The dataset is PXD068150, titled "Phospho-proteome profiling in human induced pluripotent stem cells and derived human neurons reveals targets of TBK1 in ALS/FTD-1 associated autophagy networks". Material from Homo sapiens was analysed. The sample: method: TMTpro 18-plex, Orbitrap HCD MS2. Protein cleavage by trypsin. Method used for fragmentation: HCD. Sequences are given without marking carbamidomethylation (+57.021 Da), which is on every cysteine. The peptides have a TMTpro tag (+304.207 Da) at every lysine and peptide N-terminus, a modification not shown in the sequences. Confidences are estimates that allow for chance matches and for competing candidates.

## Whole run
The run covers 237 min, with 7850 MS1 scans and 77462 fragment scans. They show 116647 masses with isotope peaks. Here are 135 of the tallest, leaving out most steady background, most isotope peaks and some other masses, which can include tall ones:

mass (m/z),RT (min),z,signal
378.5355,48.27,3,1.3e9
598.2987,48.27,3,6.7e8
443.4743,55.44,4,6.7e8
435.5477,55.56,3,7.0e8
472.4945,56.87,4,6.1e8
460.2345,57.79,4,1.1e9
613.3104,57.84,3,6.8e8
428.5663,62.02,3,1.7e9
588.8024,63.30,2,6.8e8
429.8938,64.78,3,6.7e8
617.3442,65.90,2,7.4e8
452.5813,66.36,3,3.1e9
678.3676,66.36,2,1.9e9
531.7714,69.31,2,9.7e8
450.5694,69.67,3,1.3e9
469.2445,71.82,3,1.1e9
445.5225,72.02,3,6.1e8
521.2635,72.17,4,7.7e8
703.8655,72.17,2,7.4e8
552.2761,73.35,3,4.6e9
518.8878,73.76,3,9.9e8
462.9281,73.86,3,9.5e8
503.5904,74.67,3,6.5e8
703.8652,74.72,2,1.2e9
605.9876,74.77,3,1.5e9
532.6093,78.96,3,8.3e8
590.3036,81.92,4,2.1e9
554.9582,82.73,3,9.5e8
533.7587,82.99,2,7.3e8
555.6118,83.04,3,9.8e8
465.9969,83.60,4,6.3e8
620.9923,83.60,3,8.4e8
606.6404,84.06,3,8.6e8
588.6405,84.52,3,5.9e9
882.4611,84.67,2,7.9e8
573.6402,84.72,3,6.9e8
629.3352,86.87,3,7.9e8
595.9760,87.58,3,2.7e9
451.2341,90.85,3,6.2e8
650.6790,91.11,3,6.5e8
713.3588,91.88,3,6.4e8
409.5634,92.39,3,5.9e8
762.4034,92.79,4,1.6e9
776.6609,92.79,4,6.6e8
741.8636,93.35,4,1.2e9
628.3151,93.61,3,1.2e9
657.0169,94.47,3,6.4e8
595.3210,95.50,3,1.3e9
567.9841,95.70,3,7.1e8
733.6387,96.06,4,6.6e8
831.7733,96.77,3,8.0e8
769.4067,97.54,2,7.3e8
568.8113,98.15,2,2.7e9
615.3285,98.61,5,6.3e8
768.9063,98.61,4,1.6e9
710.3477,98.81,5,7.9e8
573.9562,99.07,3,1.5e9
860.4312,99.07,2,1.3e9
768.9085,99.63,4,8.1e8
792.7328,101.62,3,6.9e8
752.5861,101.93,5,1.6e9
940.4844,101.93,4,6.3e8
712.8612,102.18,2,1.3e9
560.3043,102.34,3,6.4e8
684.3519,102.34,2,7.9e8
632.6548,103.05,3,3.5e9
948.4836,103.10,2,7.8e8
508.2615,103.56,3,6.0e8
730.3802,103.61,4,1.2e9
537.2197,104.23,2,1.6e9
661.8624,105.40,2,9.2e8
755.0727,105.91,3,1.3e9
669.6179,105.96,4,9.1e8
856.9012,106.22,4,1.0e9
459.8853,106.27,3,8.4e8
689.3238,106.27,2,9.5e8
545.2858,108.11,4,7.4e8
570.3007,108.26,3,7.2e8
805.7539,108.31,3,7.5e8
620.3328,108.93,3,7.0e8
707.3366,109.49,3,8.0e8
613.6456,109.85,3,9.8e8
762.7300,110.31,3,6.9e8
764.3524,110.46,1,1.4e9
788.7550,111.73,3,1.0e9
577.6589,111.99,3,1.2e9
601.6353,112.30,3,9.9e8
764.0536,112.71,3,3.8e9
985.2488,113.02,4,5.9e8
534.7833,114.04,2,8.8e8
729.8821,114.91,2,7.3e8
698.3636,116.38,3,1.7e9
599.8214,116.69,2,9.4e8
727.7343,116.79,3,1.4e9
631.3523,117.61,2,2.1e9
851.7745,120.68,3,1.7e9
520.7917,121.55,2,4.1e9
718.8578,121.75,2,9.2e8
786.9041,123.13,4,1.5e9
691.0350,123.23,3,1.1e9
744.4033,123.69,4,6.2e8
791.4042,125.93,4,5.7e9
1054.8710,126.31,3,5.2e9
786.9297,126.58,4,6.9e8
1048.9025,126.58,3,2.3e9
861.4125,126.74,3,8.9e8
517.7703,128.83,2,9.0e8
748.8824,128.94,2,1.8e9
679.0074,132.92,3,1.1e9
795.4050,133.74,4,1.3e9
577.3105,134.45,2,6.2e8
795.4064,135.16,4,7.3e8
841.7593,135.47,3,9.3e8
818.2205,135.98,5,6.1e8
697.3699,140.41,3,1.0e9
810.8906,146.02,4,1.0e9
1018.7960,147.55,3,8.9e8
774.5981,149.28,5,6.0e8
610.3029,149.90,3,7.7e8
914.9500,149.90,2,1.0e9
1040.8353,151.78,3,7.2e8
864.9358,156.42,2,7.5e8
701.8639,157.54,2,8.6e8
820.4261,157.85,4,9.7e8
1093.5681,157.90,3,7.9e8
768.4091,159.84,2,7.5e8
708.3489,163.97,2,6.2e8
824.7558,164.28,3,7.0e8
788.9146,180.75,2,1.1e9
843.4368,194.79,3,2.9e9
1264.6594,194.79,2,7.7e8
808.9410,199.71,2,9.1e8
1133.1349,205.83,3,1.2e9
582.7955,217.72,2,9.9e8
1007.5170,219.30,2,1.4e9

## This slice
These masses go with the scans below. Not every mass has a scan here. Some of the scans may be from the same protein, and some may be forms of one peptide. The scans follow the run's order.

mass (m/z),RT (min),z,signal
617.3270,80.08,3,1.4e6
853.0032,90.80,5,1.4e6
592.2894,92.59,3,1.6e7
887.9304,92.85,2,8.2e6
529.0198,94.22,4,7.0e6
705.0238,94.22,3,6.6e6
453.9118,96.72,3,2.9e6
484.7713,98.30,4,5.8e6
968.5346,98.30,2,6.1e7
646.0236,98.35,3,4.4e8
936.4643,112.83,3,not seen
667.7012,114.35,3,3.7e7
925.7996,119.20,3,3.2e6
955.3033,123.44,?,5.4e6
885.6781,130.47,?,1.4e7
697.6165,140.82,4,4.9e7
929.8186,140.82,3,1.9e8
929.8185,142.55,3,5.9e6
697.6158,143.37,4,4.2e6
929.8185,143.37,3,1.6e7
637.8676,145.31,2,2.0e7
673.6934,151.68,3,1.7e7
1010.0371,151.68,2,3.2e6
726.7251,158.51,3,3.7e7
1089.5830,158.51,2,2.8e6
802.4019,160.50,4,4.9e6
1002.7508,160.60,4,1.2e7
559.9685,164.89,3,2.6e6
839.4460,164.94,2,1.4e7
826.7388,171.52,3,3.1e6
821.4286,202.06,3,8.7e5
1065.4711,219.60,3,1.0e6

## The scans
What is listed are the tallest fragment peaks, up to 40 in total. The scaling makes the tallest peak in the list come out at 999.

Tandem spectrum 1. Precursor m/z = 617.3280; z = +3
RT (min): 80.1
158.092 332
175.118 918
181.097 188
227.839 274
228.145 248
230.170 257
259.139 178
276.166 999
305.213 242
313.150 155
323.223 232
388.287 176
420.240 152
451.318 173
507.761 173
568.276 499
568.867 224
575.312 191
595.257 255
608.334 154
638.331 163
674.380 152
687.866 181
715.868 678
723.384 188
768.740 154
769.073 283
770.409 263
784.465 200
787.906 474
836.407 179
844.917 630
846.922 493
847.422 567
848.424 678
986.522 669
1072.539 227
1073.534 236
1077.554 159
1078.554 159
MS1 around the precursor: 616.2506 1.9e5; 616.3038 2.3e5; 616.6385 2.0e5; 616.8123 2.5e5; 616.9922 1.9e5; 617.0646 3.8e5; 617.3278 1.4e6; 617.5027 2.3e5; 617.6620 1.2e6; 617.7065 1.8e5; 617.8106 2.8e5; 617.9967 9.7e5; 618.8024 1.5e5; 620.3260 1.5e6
Call: DNSSRPSQVVAETR (high, 99%)
Protein: Elongation factor 2 (EEF2, P13639)
Interpreted peaks: [(175.118, "y1"), (276.166, "y2"), (575.312, "y5"), (674.380, "y6"), (986.522, "y9"), (715.868, "y13(2+)"), (420.240, "b1"), (638.331, "b9(2+)"), (687.866, "b10(2+)"), (723.384, "b11(2+)"), (787.906, "b12(2+)"), (158.092, "y1-17"), (259.139, "y2-17"), (847.422, "b5-17"), (313.150, "internal-PSQ"), (305.213, "cleaved tag")]

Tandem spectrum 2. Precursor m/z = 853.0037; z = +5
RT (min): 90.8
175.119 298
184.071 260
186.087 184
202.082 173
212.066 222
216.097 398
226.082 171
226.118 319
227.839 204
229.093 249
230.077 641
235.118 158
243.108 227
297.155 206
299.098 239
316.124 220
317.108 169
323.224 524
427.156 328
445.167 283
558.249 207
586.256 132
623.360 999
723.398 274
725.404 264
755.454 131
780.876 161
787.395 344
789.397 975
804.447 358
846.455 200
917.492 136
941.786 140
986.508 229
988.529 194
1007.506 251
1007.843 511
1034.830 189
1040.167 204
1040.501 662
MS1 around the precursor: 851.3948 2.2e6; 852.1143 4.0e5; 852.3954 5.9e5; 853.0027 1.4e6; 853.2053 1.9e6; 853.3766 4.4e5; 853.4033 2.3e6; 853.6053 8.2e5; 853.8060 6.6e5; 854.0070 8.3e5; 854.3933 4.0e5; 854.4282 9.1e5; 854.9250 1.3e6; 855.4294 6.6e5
Call: NNSQIASGQNQPQAAAGSHQLSM(ox)GQPHN(deam)AAGPS(ph)PHTLR (very low, 25%) / NNSQIASGQN(deam)QPQAAAGSHQLSM(ox)GQPHNAAGPS(ph)PHTLR (very low, 10%) / NN(deam)SQIASGQNQPQAAAGSHQLSM(ox)GQPHNAAGPS(ph)PHTLR (very low, 5%) / something unlisted (low, 60%)
Protein: Rho GTPase-activating protein 17 (ARHGAP17, Q68EM7), if the peptide is right
Interpreted peaks for the leading candidate: [(175.119, "y1"), (623.360, "y5"), (846.455, "y8-98"), (917.492, "y9-98"), (988.529, "y10-98")]

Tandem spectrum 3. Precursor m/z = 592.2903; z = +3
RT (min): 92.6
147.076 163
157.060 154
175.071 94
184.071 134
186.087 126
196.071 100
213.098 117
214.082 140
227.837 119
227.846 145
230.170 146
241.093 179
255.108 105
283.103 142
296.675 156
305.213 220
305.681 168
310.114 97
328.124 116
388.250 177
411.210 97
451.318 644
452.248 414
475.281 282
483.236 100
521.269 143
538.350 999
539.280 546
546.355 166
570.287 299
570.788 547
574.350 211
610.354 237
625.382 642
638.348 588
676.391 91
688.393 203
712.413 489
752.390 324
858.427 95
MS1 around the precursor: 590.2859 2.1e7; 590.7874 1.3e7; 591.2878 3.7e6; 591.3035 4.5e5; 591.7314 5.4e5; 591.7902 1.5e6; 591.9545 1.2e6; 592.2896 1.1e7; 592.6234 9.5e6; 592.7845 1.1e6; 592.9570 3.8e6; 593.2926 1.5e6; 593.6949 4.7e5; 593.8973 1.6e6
Call: M(ox)SVNS(ph)GSSSSK (fairly high, 95%)
Protein: Cohesin subunit SA-1 (STAG1, Q8WVM7)
Interpreted peaks: [(451.318, "y1"), (538.350, "y2"), (625.382, "y3"), (712.413, "y4"), (452.248, "b1"), (539.280, "b2"), (638.348, "b3"), (752.390, "b4"), (475.281, "b2-64"), (521.269, "b2-18"), (574.350, "b3-64"), (688.393, "b4-64"), (610.354, "a3"), (147.076, "internal-SS-28"), (157.060, "internal-SS-18"), (175.071, "internal-SS"), (305.213, "cleaved tag")]

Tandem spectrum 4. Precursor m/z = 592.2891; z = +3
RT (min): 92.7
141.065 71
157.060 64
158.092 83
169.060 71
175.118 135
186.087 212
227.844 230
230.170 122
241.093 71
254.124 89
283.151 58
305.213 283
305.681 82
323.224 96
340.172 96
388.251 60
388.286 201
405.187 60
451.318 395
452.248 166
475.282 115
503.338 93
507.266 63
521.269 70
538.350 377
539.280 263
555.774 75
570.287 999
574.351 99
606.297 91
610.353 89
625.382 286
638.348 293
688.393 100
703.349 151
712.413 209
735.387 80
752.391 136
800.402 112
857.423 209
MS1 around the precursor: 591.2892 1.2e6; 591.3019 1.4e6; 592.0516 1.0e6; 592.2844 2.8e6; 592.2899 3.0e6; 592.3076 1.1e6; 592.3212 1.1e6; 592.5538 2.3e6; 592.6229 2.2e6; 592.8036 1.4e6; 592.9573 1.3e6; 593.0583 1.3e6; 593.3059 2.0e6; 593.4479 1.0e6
Call: M(ox)SVNSGS(ph)SSSK (low, 50%) / M(ox)SVNS(ph)GSSSSK (low, 50%)
Protein: Cohesin subunit SA-1 (STAG1, Q8WVM7)
Interpreted peaks for the leading candidate: [(451.318, "y1"), (538.350, "y2"), (625.382, "y3"), (712.413, "y4"), (452.248, "b1"), (539.280, "b2"), (638.348, "b3"), (752.391, "b4"), (475.282, "b2-64"), (521.269, "b2-18"), (574.351, "b3-64"), (688.393, "b4-64"), (610.353, "a3"), (305.213, "cleaved tag")]

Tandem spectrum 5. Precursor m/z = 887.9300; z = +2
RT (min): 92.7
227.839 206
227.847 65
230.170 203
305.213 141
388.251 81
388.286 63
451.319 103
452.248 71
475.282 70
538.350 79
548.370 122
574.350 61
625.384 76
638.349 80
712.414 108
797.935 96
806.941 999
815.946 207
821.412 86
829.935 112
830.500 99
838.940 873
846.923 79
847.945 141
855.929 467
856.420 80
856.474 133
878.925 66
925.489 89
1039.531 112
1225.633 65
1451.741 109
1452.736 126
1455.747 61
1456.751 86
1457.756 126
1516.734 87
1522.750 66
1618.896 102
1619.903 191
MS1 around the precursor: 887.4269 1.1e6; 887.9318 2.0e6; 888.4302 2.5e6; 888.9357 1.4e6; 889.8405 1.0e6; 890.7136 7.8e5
The same neutral mass as scan 3, in a different charge state and at about the same time. Recurring here: scan 3's b1, b3, y1, y2, y3 and y4.
Call: M(ox)SVNS(ph)GSSSSK (fairly high, 95%)
Protein: Cohesin subunit SA-1 (STAG1, Q8WVM7)
Interpreted peaks: [(451.319, "y1"), (538.350, "y2"), (625.384, "y3"), (712.414, "y4"), (856.474, "y6"), (452.248, "b1"), (638.349, "b3"), (925.489, "y7-98"), (1039.531, "y8-98"), (1225.633, "y10-98"), (475.282, "b2-64"), (574.350, "b3-64"), (821.412, "b5-98"), (838.940, "parent-98(2+)"), (855.929, "parent-64(2+)"), (878.925, "parent-18(2+)"), (305.213, "cleaved tag")]

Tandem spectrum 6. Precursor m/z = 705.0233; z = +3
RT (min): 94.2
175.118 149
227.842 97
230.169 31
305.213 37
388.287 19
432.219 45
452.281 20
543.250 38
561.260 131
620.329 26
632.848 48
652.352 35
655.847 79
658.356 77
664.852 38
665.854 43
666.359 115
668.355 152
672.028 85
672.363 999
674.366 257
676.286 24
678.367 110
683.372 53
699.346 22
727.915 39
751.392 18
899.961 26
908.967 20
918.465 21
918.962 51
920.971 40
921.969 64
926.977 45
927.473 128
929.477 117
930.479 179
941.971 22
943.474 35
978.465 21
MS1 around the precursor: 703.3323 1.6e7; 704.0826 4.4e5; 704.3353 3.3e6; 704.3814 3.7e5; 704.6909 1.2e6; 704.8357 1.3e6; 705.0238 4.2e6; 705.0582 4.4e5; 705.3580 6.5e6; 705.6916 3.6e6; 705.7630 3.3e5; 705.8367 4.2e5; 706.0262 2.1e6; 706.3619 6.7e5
Call: FTDT(ph)RKDEQER (fairly high, 95%)
Protein: Elongation factor 2 (EEF2, P13639)
Interpreted peaks: [(175.118, "y1"), (432.219, "y3"), (561.260, "y4"), (676.286, "y5"), (632.848, "y7(2+)"), (452.281, "b1"), (668.355, "b3"), (543.250, "y4-18"), (674.366, "y8-98(2+)"), (751.392, "b4-98"), (727.915, "b7-98(2+)"), (672.363, "parent-98(3+)"), (699.346, "parent-17(3+)"), (305.213, "cleaved tag")]

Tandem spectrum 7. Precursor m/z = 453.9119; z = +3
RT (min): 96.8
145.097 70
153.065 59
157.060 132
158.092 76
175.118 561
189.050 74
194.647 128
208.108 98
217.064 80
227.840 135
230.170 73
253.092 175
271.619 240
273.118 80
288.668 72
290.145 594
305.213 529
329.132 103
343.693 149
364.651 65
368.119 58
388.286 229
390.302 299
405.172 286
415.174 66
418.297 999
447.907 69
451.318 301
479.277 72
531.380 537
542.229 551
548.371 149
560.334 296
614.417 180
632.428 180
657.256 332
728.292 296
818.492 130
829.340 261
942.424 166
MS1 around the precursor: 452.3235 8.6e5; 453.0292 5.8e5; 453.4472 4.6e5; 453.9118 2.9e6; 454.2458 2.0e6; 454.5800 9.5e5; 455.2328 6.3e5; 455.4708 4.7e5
Call: LLTADHDDR (high, 99%)
Protein: Prolyl endopeptidase (PREP, P48147)
Interpreted peaks: [(175.118, "y1"), (290.145, "y2"), (405.172, "y3"), (542.229, "y4"), (271.619, "y4(2+)"), (657.256, "y5"), (329.132, "y5(2+)"), (728.292, "y6"), (364.651, "y6(2+)"), (829.340, "y7"), (415.174, "y7(2+)"), (942.424, "y8"), (418.297, "b1"), (531.380, "b2"), (632.428, "b3"), (818.492, "b5"), (158.092, "y1-17"), (273.118, "y2-17"), (614.417, "b3-18"), (390.302, "a1"), (447.907, "parent-18(3+)"), (253.092, "internal-DH"), (368.119, "internal-DHD"), (305.213, "cleaved tag")]

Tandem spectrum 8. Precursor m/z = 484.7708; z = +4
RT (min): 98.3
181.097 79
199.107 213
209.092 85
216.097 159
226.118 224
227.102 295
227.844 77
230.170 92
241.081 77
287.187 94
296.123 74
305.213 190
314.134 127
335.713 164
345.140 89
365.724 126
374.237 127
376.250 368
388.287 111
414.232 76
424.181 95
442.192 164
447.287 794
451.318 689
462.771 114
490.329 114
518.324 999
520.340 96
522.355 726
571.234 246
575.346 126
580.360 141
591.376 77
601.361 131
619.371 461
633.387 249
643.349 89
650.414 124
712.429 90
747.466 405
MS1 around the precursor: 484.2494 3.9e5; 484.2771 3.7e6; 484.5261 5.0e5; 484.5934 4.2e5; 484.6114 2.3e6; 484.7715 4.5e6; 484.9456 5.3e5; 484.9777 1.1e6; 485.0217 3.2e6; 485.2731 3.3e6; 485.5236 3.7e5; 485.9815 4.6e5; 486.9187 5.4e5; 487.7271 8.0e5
Call: AAATPESQEPQAK (high, 99%)
Protein: MARCKS-related protein (MARCKSL1, P49006)
Interpreted peaks: [(451.318, "y1"), (522.355, "y2"), (650.414, "y3"), (747.466, "y4"), (374.237, "y4(2+)"), (376.250, "b1"), (447.287, "b2"), (518.324, "b3"), (619.371, "b4"), (633.387, "y3-17"), (365.724, "y4-17(2+)"), (601.361, "b4-18"), (490.329, "a3"), (591.376, "a4"), (181.097, "internal-TP-18"), (199.107, "internal-TP"), (209.092, "internal-PE-18"), (216.097, "internal-SQ"), (226.118, "internal-PQ"), (227.102, "internal-PE"), (296.123, "internal-PES-18"), (314.134, "internal-PES"), (345.140, "internal-ESQ"), (442.192, "internal-PESQ"), (571.234, "internal-PESQE"), (305.213, "cleaved tag")]

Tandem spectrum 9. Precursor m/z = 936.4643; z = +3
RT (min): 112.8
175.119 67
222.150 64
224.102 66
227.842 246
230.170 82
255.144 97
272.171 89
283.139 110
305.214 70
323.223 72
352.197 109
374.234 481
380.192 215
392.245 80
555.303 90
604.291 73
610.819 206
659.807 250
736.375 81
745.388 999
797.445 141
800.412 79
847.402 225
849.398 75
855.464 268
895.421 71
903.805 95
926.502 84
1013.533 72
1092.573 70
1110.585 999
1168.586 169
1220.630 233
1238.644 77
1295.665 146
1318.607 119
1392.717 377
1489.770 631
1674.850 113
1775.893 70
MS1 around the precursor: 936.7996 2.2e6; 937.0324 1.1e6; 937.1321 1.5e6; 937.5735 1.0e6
Call: S(ph)PPTQHTGQPPGQPSAPSQLSAPR (fairly high, 95%)
Protein: Rho GTPase-activating protein 17 (ARHGAP17, Q68EM7)
Interpreted peaks: [(175.119, "y1"), (272.171, "y2"), (855.464, "y8"), (926.502, "y9"), (1013.533, "y10"), (1110.585, "y11"), (1238.644, "y12"), (1295.665, "y13"), (1392.717, "y14"), (1489.770, "y15"), (745.388, "y15(2+)"), (1674.850, "y17"), (1775.893, "y18"), (1168.586, "y23(2+)"), (895.421, "b5"), (1318.607, "b9"), (659.807, "b9(2+)"), (849.398, "b13(2+)"), (255.144, "y2-17"), (797.445, "b5-98"), (1092.573, "b8-98"), (1220.630, "b9-98"), (610.819, "b9-98(2+)"), (736.375, "b12-98(2+)"), (800.412, "b13-98(2+)"), (903.805, "parent-98(3+)"), (283.139, "internal-GQP"), (380.192, "internal-GQPP"), (305.214, "cleaved tag")]

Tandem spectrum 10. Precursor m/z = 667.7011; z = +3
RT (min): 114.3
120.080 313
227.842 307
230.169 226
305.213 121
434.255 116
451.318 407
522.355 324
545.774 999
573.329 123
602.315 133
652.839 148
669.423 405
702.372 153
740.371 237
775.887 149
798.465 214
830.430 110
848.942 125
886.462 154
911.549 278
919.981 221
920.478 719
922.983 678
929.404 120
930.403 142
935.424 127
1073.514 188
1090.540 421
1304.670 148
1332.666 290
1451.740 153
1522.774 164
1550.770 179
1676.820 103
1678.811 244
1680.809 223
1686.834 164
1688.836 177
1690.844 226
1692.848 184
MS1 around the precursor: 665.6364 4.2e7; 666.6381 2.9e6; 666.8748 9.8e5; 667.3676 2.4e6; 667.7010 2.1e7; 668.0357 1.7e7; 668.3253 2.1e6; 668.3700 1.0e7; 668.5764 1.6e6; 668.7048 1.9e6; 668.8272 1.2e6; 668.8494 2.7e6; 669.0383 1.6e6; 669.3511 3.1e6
Call: EREQQDLEFAK (high, 99%)
Protein: 26S proteasome non-ATPase regulatory subunit 3 (PSMD3, O43242)
Interpreted peaks: [(451.318, "y1"), (522.355, "y2"), (669.423, "y3"), (798.465, "y4"), (911.549, "y5"), (434.255, "b1"), (1090.540, "b6"), (545.774, "b6(2+)"), (602.315, "b7(2+)"), (1332.666, "b8"), (740.371, "b9(2+)"), (1550.770, "b10"), (775.887, "b10(2+)"), (573.329, "b2-17"), (702.372, "b3-17"), (830.430, "b4-17"), (1073.514, "b6-17"), (1304.670, "a8"), (1522.774, "a10"), (120.080, "Imm-F"), (305.213, "cleaved tag")]

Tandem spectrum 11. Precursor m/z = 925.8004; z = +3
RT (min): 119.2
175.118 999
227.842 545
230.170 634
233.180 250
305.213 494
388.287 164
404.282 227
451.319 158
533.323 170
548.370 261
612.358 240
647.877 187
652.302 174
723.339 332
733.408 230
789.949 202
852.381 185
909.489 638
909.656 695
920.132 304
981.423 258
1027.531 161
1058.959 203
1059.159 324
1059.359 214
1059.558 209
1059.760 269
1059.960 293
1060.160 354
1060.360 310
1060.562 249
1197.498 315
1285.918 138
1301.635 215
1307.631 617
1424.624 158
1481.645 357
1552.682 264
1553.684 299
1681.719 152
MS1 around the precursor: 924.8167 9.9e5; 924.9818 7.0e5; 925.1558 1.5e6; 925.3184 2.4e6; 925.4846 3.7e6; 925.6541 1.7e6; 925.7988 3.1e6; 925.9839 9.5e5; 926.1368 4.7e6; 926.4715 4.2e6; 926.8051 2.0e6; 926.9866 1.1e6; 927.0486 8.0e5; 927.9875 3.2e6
Call: VEKEEAGGGISEEEAAQYDR (high, 99%)
Protein: SUMO-activating enzyme subunit 1 (SAE1, Q9UBE0)
Interpreted peaks: [(175.118, "y1"), (652.302, "y5"), (723.339, "y6"), (852.381, "y7"), (981.423, "y8"), (1197.498, "y10"), (1424.624, "y13"), (1481.645, "y14"), (1552.682, "y15"), (1681.719, "y16"), (404.282, "b1"), (533.323, "b2"), (612.358, "b5(2+)"), (647.877, "b6(2+)"), (733.408, "b9(2+)"), (789.949, "b10(2+)"), (920.132, "parent-17(3+)"), (305.213, "cleaved tag"), (1553.684, "y15 M+1")]

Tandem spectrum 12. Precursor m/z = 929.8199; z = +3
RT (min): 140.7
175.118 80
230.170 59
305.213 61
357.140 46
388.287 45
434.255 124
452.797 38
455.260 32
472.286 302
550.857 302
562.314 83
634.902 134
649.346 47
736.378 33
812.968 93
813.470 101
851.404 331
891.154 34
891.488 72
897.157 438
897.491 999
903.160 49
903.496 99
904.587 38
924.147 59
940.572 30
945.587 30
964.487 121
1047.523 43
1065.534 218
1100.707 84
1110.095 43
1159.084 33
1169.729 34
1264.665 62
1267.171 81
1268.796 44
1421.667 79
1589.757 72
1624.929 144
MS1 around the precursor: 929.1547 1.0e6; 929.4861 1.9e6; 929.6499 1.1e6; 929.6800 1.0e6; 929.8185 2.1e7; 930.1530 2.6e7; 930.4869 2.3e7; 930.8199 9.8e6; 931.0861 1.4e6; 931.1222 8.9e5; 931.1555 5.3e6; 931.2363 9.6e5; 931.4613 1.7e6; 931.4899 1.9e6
Call: EQSSDLTPSGDVS(ph)PVKPLSR (high, 99%)
Protein: Microprocessor complex subunit DGCR8 (DGCR8, Q8WYQ5)
Interpreted peaks: [(175.118, "y1"), (472.286, "y4"), (904.587, "y5"), (452.797, "y5(2+)"), (1100.707, "y7"), (550.857, "y7(2+)"), (434.255, "b1"), (562.314, "b2"), (649.346, "b3"), (736.378, "b4"), (851.404, "b5"), (964.487, "b6"), (1065.534, "b7"), (1421.667, "b11"), (455.260, "y4-17"), (1169.729, "y8-98"), (1268.796, "y9-98"), (634.902, "y9-98(2+)"), (1624.929, "y13-98"), (812.968, "y13-98(2+)"), (1047.523, "b7-18"), (1589.757, "b13-98"), (897.157, "parent-98(3+)"), (924.147, "parent-17(3+)"), (357.140, "internal-PSGD"), (305.213, "cleaved tag"), (813.470, "y13-98(2+) M+1"), (897.491, "parent-98(3+) M+1")]

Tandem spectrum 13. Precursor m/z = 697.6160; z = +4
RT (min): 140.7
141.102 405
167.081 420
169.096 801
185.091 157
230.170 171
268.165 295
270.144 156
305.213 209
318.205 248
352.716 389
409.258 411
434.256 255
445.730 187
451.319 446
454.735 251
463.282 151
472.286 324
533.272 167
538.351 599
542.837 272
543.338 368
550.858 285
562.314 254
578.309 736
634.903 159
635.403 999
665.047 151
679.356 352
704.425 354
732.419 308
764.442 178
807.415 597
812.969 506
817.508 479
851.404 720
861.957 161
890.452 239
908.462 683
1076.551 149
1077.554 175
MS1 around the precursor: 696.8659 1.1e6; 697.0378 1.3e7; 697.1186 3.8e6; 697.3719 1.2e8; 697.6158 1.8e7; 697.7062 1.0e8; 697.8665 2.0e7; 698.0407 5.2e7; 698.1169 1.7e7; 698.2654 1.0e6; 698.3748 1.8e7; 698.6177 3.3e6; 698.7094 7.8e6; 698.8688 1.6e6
Same neutral mass as scan 12, in a different charge state and at about the same time. The peaks in common include scan 12's b1, b2, b5, y4 and y7(2+).
Call: EQSSDLTPSGDVS(ph)PVKPLSR (fairly high, 85%) / something unlisted (very low, 15%)
Protein: Microprocessor complex subunit DGCR8 (DGCR8, Q8WYQ5)
Interpreted peaks: [(472.286, "y4"), (550.858, "y7(2+)"), (861.957, "y13(2+)"), (434.256, "b1"), (562.314, "b2"), (851.404, "b5"), (634.903, "y9-98(2+)"), (764.442, "y12-98(2+)"), (812.969, "y13-98(2+)"), (305.213, "cleaved tag")]

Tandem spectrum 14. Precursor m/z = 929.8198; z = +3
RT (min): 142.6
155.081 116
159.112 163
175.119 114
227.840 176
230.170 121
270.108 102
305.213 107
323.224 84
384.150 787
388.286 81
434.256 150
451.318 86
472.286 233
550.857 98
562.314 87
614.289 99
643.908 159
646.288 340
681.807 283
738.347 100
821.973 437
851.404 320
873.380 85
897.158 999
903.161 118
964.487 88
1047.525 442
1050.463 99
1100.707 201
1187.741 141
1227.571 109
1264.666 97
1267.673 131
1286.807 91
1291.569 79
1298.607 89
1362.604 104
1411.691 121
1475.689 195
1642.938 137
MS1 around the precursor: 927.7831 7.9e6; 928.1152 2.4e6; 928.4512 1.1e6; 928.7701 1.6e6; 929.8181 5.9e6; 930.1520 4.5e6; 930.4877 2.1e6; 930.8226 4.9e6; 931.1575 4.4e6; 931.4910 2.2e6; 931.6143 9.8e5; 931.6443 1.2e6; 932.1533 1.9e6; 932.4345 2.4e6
Same precursor as scan 12, but 2 min later. A modification may sit on another residue here, which would move the fragments between the two sites. The peaks in common include scan 12's b1, b2, b5, b6, y1, y4, y7 and y7(2+).
Call: EQSSDLT(ph)PSGDVSPVKPLSR (high, 99%)
Protein: Microprocessor complex subunit DGCR8 (DGCR8, Q8WYQ5)
Interpreted peaks: [(175.119, "y1"), (472.286, "y4"), (1100.707, "y7"), (550.857, "y7(2+)"), (1187.741, "y8"), (1286.807, "y9"), (643.908, "y9(2+)"), (1642.938, "y13"), (821.973, "y13(2+)"), (434.256, "b1"), (562.314, "b2"), (851.404, "b5"), (964.487, "b6"), (1047.525, "b7-98"), (897.158, "parent-98(3+)"), (305.213, "cleaved tag")]

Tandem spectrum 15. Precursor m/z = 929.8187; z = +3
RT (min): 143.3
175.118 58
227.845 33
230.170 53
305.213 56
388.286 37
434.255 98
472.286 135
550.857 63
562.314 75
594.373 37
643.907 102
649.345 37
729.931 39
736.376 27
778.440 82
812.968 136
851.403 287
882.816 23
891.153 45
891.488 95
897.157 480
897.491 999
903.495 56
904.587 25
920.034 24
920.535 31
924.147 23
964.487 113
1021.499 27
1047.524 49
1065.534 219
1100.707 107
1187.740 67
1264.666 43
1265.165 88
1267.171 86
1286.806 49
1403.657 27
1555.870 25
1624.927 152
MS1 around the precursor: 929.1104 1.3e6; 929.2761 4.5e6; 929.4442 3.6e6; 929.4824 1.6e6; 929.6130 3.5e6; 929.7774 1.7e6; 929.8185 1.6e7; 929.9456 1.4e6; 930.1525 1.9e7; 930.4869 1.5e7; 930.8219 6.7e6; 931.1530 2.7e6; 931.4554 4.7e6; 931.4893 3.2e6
The same neutral mass as scan 13, at another charge, but 3 min later. A modification may sit on another residue here, which would move the fragments between the two sites. Recurring here: scan 13's b1, b2, b5, y4 and y7(2+).
Call: EQSSDLTPS(ph)GDVSPVKPLSR (high, 99%)
Protein: Microprocessor complex subunit DGCR8 (DGCR8, Q8WYQ5)
Interpreted peaks: [(175.118, "y1"), (472.286, "y4"), (904.587, "y5"), (1100.707, "y7"), (550.857, "y7(2+)"), (1187.740, "y8"), (594.373, "y8(2+)"), (1286.806, "y9"), (643.907, "y9(2+)"), (729.931, "y11(2+)"), (434.255, "b1"), (562.314, "b2"), (649.345, "b3"), (736.376, "b4"), (851.403, "b5"), (964.487, "b6"), (1065.534, "b7"), (1624.927, "y13-98"), (812.968, "y13-98(2+)"), (920.034, "y15-98(2+)"), (1047.524, "b7-18"), (1403.657, "b11-98"), (897.157, "parent-98(3+)"), (924.147, "parent-17(3+)"), (305.213, "cleaved tag"), (897.491, "parent-98(3+) M+1"), (920.535, "y15-98(2+) M+1")]

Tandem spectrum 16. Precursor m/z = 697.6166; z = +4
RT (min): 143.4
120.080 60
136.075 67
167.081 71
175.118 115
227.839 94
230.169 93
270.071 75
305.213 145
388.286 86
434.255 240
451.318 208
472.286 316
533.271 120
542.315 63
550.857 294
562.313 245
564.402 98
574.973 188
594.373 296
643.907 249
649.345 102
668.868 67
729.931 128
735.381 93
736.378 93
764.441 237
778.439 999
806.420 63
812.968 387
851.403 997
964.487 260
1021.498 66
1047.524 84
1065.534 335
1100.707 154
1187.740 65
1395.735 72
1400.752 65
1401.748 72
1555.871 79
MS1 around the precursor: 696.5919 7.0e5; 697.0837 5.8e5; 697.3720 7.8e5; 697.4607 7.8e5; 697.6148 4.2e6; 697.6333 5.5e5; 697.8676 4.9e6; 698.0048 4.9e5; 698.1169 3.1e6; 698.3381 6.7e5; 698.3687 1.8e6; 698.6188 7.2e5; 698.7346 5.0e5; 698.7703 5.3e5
The same neutral mass as scan 14, at another charge. A modification may sit on another residue here, which would move the fragments between the two sites. Recurring here: scan 14's b5, b6, y1, y4, y7, y7(2+), y8 and y9(2+).
Call: EQSSDLTPS(ph)GDVSPVKPLSR (high, 99%)
Protein: Microprocessor complex subunit DGCR8 (DGCR8, Q8WYQ5)
Interpreted peaks: [(175.118, "y1"), (472.286, "y4"), (1100.707, "y7"), (550.857, "y7(2+)"), (1187.740, "y8"), (594.373, "y8(2+)"), (643.907, "y9(2+)"), (729.931, "y11(2+)"), (574.973, "y13(3+)"), (434.255, "b1"), (562.313, "b2"), (649.345, "b3"), (736.378, "b4"), (851.403, "b5"), (964.487, "b6"), (1065.534, "b7"), (764.441, "y12-98(2+)"), (812.968, "y13-98(2+)"), (1047.524, "b7-18"), (305.213, "cleaved tag")]

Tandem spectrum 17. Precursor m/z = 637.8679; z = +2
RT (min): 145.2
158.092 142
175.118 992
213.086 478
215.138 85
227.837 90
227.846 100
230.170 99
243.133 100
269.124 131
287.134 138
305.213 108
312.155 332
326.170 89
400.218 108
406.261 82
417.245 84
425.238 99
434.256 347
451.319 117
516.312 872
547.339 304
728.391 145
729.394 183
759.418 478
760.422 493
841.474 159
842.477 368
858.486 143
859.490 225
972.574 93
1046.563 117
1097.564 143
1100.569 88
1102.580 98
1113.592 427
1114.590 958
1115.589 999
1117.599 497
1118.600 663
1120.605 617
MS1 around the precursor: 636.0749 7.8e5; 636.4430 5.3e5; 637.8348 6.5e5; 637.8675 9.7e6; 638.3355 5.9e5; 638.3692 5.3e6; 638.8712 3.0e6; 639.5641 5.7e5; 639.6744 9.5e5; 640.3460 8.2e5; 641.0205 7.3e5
Call: ELPDVLER (high, 99%)
Protein: Prolyl endopeptidase (PREP, P48147)
Interpreted peaks: [(175.118, "y1"), (417.245, "y3"), (516.312, "y4"), (728.391, "y6"), (841.474, "y7"), (434.256, "b1"), (547.339, "b2"), (759.418, "b4"), (858.486, "b5"), (158.092, "y1-17"), (287.134, "y2-17"), (400.218, "y3-17"), (406.261, "a1"), (312.155, "internal-PDV"), (326.170, "internal-LPD"), (425.238, "internal-LPDV"), (305.213, "cleaved tag")]

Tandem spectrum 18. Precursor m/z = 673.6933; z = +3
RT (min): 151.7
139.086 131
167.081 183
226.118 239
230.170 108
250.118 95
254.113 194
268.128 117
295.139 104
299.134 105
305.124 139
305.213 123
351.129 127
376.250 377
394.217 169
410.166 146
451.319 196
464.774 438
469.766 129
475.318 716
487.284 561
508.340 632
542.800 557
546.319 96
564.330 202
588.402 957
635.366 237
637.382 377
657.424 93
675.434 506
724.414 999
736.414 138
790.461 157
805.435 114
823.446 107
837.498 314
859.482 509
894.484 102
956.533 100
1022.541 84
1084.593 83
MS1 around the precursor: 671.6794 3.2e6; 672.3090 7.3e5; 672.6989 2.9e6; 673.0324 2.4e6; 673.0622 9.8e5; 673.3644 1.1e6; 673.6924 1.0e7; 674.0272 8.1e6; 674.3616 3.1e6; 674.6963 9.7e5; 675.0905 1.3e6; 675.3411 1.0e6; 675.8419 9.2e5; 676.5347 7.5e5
Call: AVLSDS(ph)PQLSEGK (high, 99%)
Protein: HAUS augmin-like complex subunit 6 (HAUS6, Q7Z4H7)
Interpreted peaks: [(451.319, "y1"), (508.340, "y2"), (637.382, "y3"), (724.414, "y4"), (837.498, "y5"), (376.250, "b1"), (475.318, "b2"), (588.402, "b3"), (675.434, "b4"), (790.461, "b5"), (657.424, "b4-18"), (859.482, "b6-98"), (956.533, "b7-98"), (1084.593, "b8-98"), (226.118, "internal-PQ"), (305.213, "cleaved tag")]

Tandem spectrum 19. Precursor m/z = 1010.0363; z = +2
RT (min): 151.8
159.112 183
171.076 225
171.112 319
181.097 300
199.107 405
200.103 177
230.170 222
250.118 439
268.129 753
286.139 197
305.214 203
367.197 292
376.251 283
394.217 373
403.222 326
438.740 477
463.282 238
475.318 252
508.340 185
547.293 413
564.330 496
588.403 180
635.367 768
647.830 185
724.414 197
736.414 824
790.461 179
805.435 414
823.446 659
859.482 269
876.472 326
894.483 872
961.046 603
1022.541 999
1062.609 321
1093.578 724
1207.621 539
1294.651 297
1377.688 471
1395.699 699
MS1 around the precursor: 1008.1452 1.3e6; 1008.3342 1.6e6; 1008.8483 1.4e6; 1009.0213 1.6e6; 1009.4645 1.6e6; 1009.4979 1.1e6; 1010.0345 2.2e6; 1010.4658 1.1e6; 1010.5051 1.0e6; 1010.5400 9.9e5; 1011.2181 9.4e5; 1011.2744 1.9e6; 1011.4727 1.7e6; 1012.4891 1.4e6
Same neutral mass as scan 18, at another charge and at about the same time. Recurring here: scan 18's b1, b2, b3, b5, y2 and y4.
Call: AVLSDS(ph)PQLSEGK (fairly high, 95%)
Protein: HAUS augmin-like complex subunit 6 (HAUS6, Q7Z4H7)
Interpreted peaks: [(508.340, "y2"), (724.414, "y4"), (1062.609, "y7"), (376.251, "b1"), (475.318, "b2"), (588.403, "b3"), (790.461, "b5"), (859.482, "b6-98"), (961.046, "parent-98(2+)"), (305.214, "cleaved tag")]

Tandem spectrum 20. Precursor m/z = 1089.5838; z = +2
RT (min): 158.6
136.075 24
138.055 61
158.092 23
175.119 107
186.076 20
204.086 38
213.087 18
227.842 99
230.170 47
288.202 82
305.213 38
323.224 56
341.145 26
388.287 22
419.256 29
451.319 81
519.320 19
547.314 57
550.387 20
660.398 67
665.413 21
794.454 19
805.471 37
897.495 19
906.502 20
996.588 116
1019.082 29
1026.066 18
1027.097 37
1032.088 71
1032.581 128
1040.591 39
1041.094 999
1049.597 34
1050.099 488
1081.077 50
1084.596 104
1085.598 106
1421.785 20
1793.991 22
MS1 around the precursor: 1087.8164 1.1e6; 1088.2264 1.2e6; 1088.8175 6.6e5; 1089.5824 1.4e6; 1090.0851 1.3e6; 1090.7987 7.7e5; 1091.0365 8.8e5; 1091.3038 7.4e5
Call: NQIPRT(ph)PENLITEIR (fairly high, 90%)
Protein: HAUS augmin-like complex subunit 6 (HAUS6, Q7Z4H7)
Interpreted peaks: [(175.119, "y1"), (288.202, "y2"), (1084.596, "y9"), (419.256, "b1"), (547.314, "b2"), (660.398, "b3"), (158.092, "y1-17"), (996.588, "b6-98"), (519.320, "a2"), (1040.591, "parent-98(2+)"), (1081.077, "parent-17(2+)"), (341.145, "internal-PEN"), (305.213, "cleaved tag"), (1085.598, "y9 M+1")]

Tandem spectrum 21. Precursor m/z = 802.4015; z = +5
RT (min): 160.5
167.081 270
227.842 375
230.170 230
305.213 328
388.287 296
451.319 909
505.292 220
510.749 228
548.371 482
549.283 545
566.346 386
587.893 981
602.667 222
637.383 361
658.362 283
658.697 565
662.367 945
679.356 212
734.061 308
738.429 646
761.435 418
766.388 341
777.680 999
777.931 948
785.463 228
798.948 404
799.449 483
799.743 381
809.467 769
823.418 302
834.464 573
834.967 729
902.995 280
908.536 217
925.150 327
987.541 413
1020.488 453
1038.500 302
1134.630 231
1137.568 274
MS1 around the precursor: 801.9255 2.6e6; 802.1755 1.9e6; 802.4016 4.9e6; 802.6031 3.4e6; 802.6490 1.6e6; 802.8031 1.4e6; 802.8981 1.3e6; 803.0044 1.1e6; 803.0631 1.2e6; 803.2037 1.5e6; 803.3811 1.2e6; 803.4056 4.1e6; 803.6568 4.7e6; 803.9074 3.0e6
Call: AESSSGGGTVPSSAGILEQGPS(ph)PGDGS(ph)PPKPK (low, 60%) / AESSSGGGTVPS(ph)SAGILEQGPSPGDGS(ph)PPKPK (very low, 15%) / AESSSGGGTVPSS(ph)AGILEQGPSPGDGS(ph)PPKPK (very low, 15%)
Protein: Rho GTPase-activating protein 17 (ARHGAP17, Q68EM7)
Interpreted peaks for the leading candidate: [(451.319, "y1"), (548.371, "y2"), (587.893, "y5(2+)"), (505.292, "b2"), (679.356, "b4"), (766.388, "b5"), (1038.500, "b9"), (1137.568, "b10"), (785.463, "y10-98(2+)"), (1020.488, "b9-18"), (305.213, "cleaved tag")]

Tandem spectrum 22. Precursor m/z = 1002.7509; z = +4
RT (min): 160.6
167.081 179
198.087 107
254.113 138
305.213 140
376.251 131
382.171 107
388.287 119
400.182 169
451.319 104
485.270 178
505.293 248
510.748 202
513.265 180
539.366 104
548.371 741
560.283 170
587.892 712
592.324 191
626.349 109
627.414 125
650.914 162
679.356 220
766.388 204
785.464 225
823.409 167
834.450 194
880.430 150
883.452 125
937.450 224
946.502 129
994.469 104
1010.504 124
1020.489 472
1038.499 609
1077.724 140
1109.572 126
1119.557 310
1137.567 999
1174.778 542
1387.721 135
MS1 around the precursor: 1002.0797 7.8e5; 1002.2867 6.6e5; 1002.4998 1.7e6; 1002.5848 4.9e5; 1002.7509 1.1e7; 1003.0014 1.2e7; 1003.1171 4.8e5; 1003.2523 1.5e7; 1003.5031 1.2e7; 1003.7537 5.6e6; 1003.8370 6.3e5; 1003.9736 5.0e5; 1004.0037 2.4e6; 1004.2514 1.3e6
Call: AESSSGGGTVPSSAGILEQGPS(ph)PGDGS(ph)PPKPK (medium, 80%) / AESSSGGGTVPSS(ph)AGILEQGPSPGDGS(ph)PPKPK (very low, 10%) / AESSSGGGTVPS(ph)SAGILEQGPSPGDGS(ph)PPKPK (very low, 5%)
Protein: Rho GTPase-activating protein 17 (ARHGAP17, Q68EM7)
Interpreted peaks for the leading candidate: [(451.319, "y1"), (548.371, "y2"), (1077.724, "y4"), (539.366, "y4(2+)"), (1174.778, "y5"), (587.892, "y5(2+)"), (834.450, "y10(2+)"), (376.251, "b1"), (505.293, "b2"), (592.324, "b3"), (679.356, "b4"), (766.388, "b5"), (823.409, "b6"), (880.430, "b7"), (937.450, "b8"), (1038.499, "b9"), (1137.567, "b10"), (650.914, "y7-98(2+)"), (785.464, "y10-98(2+)"), (1020.489, "b9-18"), (1119.557, "b10-18"), (1010.504, "a9"), (1109.572, "a10"), (400.182, "internal-PSSAG"), (513.265, "internal-PSSAGI"), (627.414, "internal-PPK"), (305.213, "cleaved tag")]

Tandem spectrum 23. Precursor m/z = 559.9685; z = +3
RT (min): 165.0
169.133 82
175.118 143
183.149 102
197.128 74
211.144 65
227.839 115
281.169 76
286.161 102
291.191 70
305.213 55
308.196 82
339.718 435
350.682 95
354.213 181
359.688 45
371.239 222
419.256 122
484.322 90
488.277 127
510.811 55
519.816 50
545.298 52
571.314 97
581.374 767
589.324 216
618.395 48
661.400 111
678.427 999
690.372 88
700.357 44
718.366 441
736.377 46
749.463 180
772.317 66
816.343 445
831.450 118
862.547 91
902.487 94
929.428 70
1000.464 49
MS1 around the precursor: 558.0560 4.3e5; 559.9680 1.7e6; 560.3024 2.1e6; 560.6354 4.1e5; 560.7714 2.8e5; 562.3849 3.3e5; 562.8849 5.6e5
Call: NS(ph)TELAPPLPVR (fairly high, 90%) / NST(ph)ELAPPLPVR (very low, 10%)
Protein: Dedicator of cytokinesis protein 5 (DOCK5, Q9H7D0)
Interpreted peaks for the leading candidate: [(175.118, "y1"), (371.239, "y3"), (484.322, "y4"), (581.374, "y5"), (291.191, "y5(2+)"), (678.427, "y6"), (339.718, "y6(2+)"), (749.463, "y7"), (862.547, "y8"), (419.256, "b1"), (816.343, "b4"), (929.428, "b5"), (1000.464, "b6"), (354.213, "y3-17"), (661.400, "y6-17"), (488.277, "b2-98"), (589.324, "b3-98"), (718.366, "b4-98"), (831.450, "b5-98"), (902.487, "b6-98"), (169.133, "internal-PV-28"), (183.149, "internal-PL-28"), (197.128, "internal-PV"), (211.144, "internal-PL"), (308.196, "internal-PPL"), (305.213, "cleaved tag")]

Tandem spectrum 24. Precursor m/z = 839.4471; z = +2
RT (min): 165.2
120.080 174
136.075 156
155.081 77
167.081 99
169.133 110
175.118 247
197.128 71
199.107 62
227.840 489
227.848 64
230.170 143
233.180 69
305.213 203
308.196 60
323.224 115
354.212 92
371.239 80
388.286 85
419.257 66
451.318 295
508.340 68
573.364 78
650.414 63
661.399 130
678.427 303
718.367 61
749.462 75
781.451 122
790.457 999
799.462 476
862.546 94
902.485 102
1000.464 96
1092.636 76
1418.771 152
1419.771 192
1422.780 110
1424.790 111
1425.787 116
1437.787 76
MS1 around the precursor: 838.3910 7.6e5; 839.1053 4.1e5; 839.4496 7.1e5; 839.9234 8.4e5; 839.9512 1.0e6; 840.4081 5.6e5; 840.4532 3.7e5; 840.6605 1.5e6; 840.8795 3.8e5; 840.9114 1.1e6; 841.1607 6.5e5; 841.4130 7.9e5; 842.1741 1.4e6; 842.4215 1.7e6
The same neutral mass as scan 23, in a different charge state and at about the same time. Recurring here: that scan's b1, b6, y1, y3, y6, y7 and y8.
Call: NS(ph)TELAPPLPVR (fairly high, 95%)
Protein: Dedicator of cytokinesis protein 5 (DOCK5, Q9H7D0)
Interpreted peaks: [(175.118, "y1"), (371.239, "y3"), (678.427, "y6"), (749.462, "y7"), (862.546, "y8"), (1092.636, "y10"), (419.257, "b1"), (1000.464, "b6"), (354.212, "y3-17"), (661.399, "y6-17"), (718.367, "b4-98"), (902.485, "b6-98"), (790.457, "parent-98(2+)"), (308.196, "internal-PPL"), (305.213, "cleaved tag")]

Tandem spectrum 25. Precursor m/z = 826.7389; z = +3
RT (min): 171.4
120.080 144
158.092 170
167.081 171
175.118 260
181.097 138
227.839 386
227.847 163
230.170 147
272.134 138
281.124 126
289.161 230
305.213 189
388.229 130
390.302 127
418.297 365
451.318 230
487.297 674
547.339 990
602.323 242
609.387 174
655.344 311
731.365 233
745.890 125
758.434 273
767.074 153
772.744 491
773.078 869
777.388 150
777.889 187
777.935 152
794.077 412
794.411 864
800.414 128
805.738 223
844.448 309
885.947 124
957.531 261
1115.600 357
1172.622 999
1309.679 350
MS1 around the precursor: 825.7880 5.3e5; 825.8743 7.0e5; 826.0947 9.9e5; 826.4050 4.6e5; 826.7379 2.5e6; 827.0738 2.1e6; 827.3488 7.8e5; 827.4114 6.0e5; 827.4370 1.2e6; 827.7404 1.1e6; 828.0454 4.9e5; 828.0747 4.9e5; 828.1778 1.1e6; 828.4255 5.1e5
Call: LEPNS(ph)PM(ox)HGGTLLEDVVGGR (high, 99%)
Protein: HAUS augmin-like complex subunit 6 (HAUS6, Q7Z4H7)
Interpreted peaks: [(175.118, "y1"), (289.161, "y3"), (388.229, "y4"), (487.297, "y5"), (602.323, "y6"), (731.365, "y7"), (844.448, "y8"), (957.531, "y9"), (1115.600, "y11"), (1172.622, "y12"), (1309.679, "y13"), (655.344, "y13(2+)"), (777.388, "y15(2+)"), (418.297, "b1"), (547.339, "b2"), (758.434, "b4"), (158.092, "y1-17"), (272.134, "y3-17"), (390.302, "a1"), (794.077, "parent-98(3+)"), (305.213, "cleaved tag"), (777.889, "y15(2+) M+1"), (794.411, "parent-98(3+) M+1")]

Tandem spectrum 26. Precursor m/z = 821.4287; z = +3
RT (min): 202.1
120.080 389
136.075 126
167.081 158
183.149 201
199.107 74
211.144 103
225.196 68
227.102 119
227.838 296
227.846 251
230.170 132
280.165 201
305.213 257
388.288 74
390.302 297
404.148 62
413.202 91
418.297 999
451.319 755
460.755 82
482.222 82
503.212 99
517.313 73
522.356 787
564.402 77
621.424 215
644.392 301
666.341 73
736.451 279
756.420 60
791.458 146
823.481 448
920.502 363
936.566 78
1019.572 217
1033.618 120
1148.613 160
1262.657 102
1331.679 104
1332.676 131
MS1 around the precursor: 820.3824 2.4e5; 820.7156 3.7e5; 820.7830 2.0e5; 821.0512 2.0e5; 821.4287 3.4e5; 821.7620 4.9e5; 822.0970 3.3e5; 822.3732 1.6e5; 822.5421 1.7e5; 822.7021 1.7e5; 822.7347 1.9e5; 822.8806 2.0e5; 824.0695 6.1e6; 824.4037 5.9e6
Call: IPEFEVENS(ph)PLSDVAK (high, 99%)
Protein: HAUS augmin-like complex subunit 6 (HAUS6, Q7Z4H7)
Interpreted peaks: [(451.319, "y1"), (522.356, "y2"), (621.424, "y3"), (736.451, "y4"), (823.481, "y5"), (936.566, "y6"), (1033.618, "y7"), (517.313, "y7(2+)"), (418.297, "b1"), (644.392, "b3"), (791.458, "b4"), (920.502, "b5"), (1019.572, "b6"), (1148.613, "b7"), (1262.657, "b8"), (1331.679, "b9-98"), (390.302, "a1"), (183.149, "internal-PL-28"), (199.107, "internal-PE-28"), (211.144, "internal-PL"), (227.102, "internal-PE"), (413.202, "internal-PLSD"), (503.212, "internal-PEFE"), (120.080, "Imm-F"), (305.213, "cleaved tag"), (1332.676, "b9-98 M+1")]

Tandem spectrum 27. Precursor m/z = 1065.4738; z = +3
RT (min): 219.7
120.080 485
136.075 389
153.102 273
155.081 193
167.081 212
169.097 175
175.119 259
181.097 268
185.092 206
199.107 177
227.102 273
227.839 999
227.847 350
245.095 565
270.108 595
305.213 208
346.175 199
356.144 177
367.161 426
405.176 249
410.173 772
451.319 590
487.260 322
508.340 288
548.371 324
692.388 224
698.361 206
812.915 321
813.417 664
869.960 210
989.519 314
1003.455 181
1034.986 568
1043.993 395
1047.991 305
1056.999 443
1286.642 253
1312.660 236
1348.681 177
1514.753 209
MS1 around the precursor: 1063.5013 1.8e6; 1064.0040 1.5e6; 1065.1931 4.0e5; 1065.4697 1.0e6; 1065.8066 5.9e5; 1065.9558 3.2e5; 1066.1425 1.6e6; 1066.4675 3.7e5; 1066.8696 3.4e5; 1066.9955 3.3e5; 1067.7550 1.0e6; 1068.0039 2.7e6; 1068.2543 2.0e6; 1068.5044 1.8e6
Call: AELRPDFFDSAAIIEDDS(ph)GFGM(ox)PM(ox)F (low, 60%) / something unlisted (low, 40%)
Protein: Cohesin subunit SA-1 (STAG1, Q8WVM7), if the peptide is right
Interpreted peaks: [(410.173, "y3"), (698.361, "b9(2+)"), (812.915, "b12(2+)"), (346.175, "y3-64"), (120.080, "Imm-F"), (305.213, "cleaved tag")]

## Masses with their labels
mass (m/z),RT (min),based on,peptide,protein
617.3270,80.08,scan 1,DNSSRPSQVVAETR,EEF2
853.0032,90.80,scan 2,NNSQIASGQNQPQAAAGSHQLSM(ox)GQPHN(deam)AAGPS(ph)PHTLR (only a guess),"ARHGAP17, if the peptide is right"
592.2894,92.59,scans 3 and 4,M(ox)SVNS(ph)GSSSSK,STAG1
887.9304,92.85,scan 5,M(ox)SVNS(ph)GSSSSK,STAG1
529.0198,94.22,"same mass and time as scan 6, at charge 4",FTDT(ph)RKDEQER,EEF2
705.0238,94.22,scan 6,FTDT(ph)RKDEQER,EEF2
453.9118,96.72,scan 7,LLTADHDDR,PREP
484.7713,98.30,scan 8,AAATPESQEPQAK,MARCKSL1
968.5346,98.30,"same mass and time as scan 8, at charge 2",AAATPESQEPQAK,MARCKSL1
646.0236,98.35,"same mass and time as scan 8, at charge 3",AAATPESQEPQAK,MARCKSL1
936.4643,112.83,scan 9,S(ph)PPTQHTGQPPGQPSAPSQLSAPR,ARHGAP17
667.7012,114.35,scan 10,EREQQDLEFAK,PSMD3
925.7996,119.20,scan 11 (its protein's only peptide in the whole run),VEKEEAGGGISEEEAAQYDR,SAE1 (rests on one peptide)
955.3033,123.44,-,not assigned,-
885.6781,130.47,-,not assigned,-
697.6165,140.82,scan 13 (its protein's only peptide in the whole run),EQSSDLTPSGDVS(ph)PVKPLSR,DGCR8 (rests on one peptide)
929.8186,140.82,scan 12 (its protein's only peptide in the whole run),EQSSDLTPSGDVS(ph)PVKPLSR,DGCR8 (rests on one peptide)
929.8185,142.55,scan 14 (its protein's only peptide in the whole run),EQSSDLT(ph)PSGDVSPVKPLSR,DGCR8 (rests on one peptide)
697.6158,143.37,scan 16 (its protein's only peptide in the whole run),EQSSDLTPS(ph)GDVSPVKPLSR,DGCR8 (rests on one peptide)
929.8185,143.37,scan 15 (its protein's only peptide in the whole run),EQSSDLTPS(ph)GDVSPVKPLSR,DGCR8 (rests on one peptide)
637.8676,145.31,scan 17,ELPDVLER,PREP
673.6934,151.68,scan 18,AVLSDS(ph)PQLSEGK,HAUS6
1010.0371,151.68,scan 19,AVLSDS(ph)PQLSEGK,HAUS6
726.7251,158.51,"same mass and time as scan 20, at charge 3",NQIPRT(ph)PENLITEIR,HAUS6
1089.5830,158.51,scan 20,NQIPRT(ph)PENLITEIR,HAUS6
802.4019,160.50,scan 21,AESSSGGGTVPSSAGILEQGPS(ph)PGDGS(ph)PPKPK (site uncertain),ARHGAP17
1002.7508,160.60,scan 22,AESSSGGGTVPSSAGILEQGPS(ph)PGDGS(ph)PPKPK (site uncertain),ARHGAP17
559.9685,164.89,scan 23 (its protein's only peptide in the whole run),NS(ph)TELAPPLPVR (site uncertain),DOCK5 (rests on one peptide)
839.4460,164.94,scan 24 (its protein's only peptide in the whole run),NS(ph)TELAPPLPVR,DOCK5 (rests on one peptide)
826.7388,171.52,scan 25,LEPNS(ph)PM(ox)HGGTLLEDVVGGR,HAUS6
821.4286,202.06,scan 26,IPEFEVENS(ph)PLSDVAK,HAUS6
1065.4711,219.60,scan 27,AELRPDFFDSAAIIEDDS(ph)GFGM(ox)PM(ox)F (uncertain),"STAG1, if the peptide is right"

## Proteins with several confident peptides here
- Scans 1 and 6: 2 peptides of Elongation factor 2 (EEF2, P13639). These scans cover residues 56-66 and 826-839 of its 858 residues.
- Scans 7 and 17: 2 peptides of Prolyl endopeptidase (PREP, P48147). These scans cover residues 163-170 and 635-643 of its 710 residues.
- Scans 9, 21 and 22: 2 peptides of Rho GTPase-activating protein 17 (ARHGAP17, Q68EM7). These scans cover residues 549-580 and 676-699 of its 881 residues. Scan 2 may belong here too.
- Scans 18, 19, 20, 25 and 26: 4 peptides of HAUS augmin-like complex subunit 6 (HAUS6, Q7Z4H7). These scans cover residues 499-514, 547-559, 579-593 and 801-820 of its 955 residues.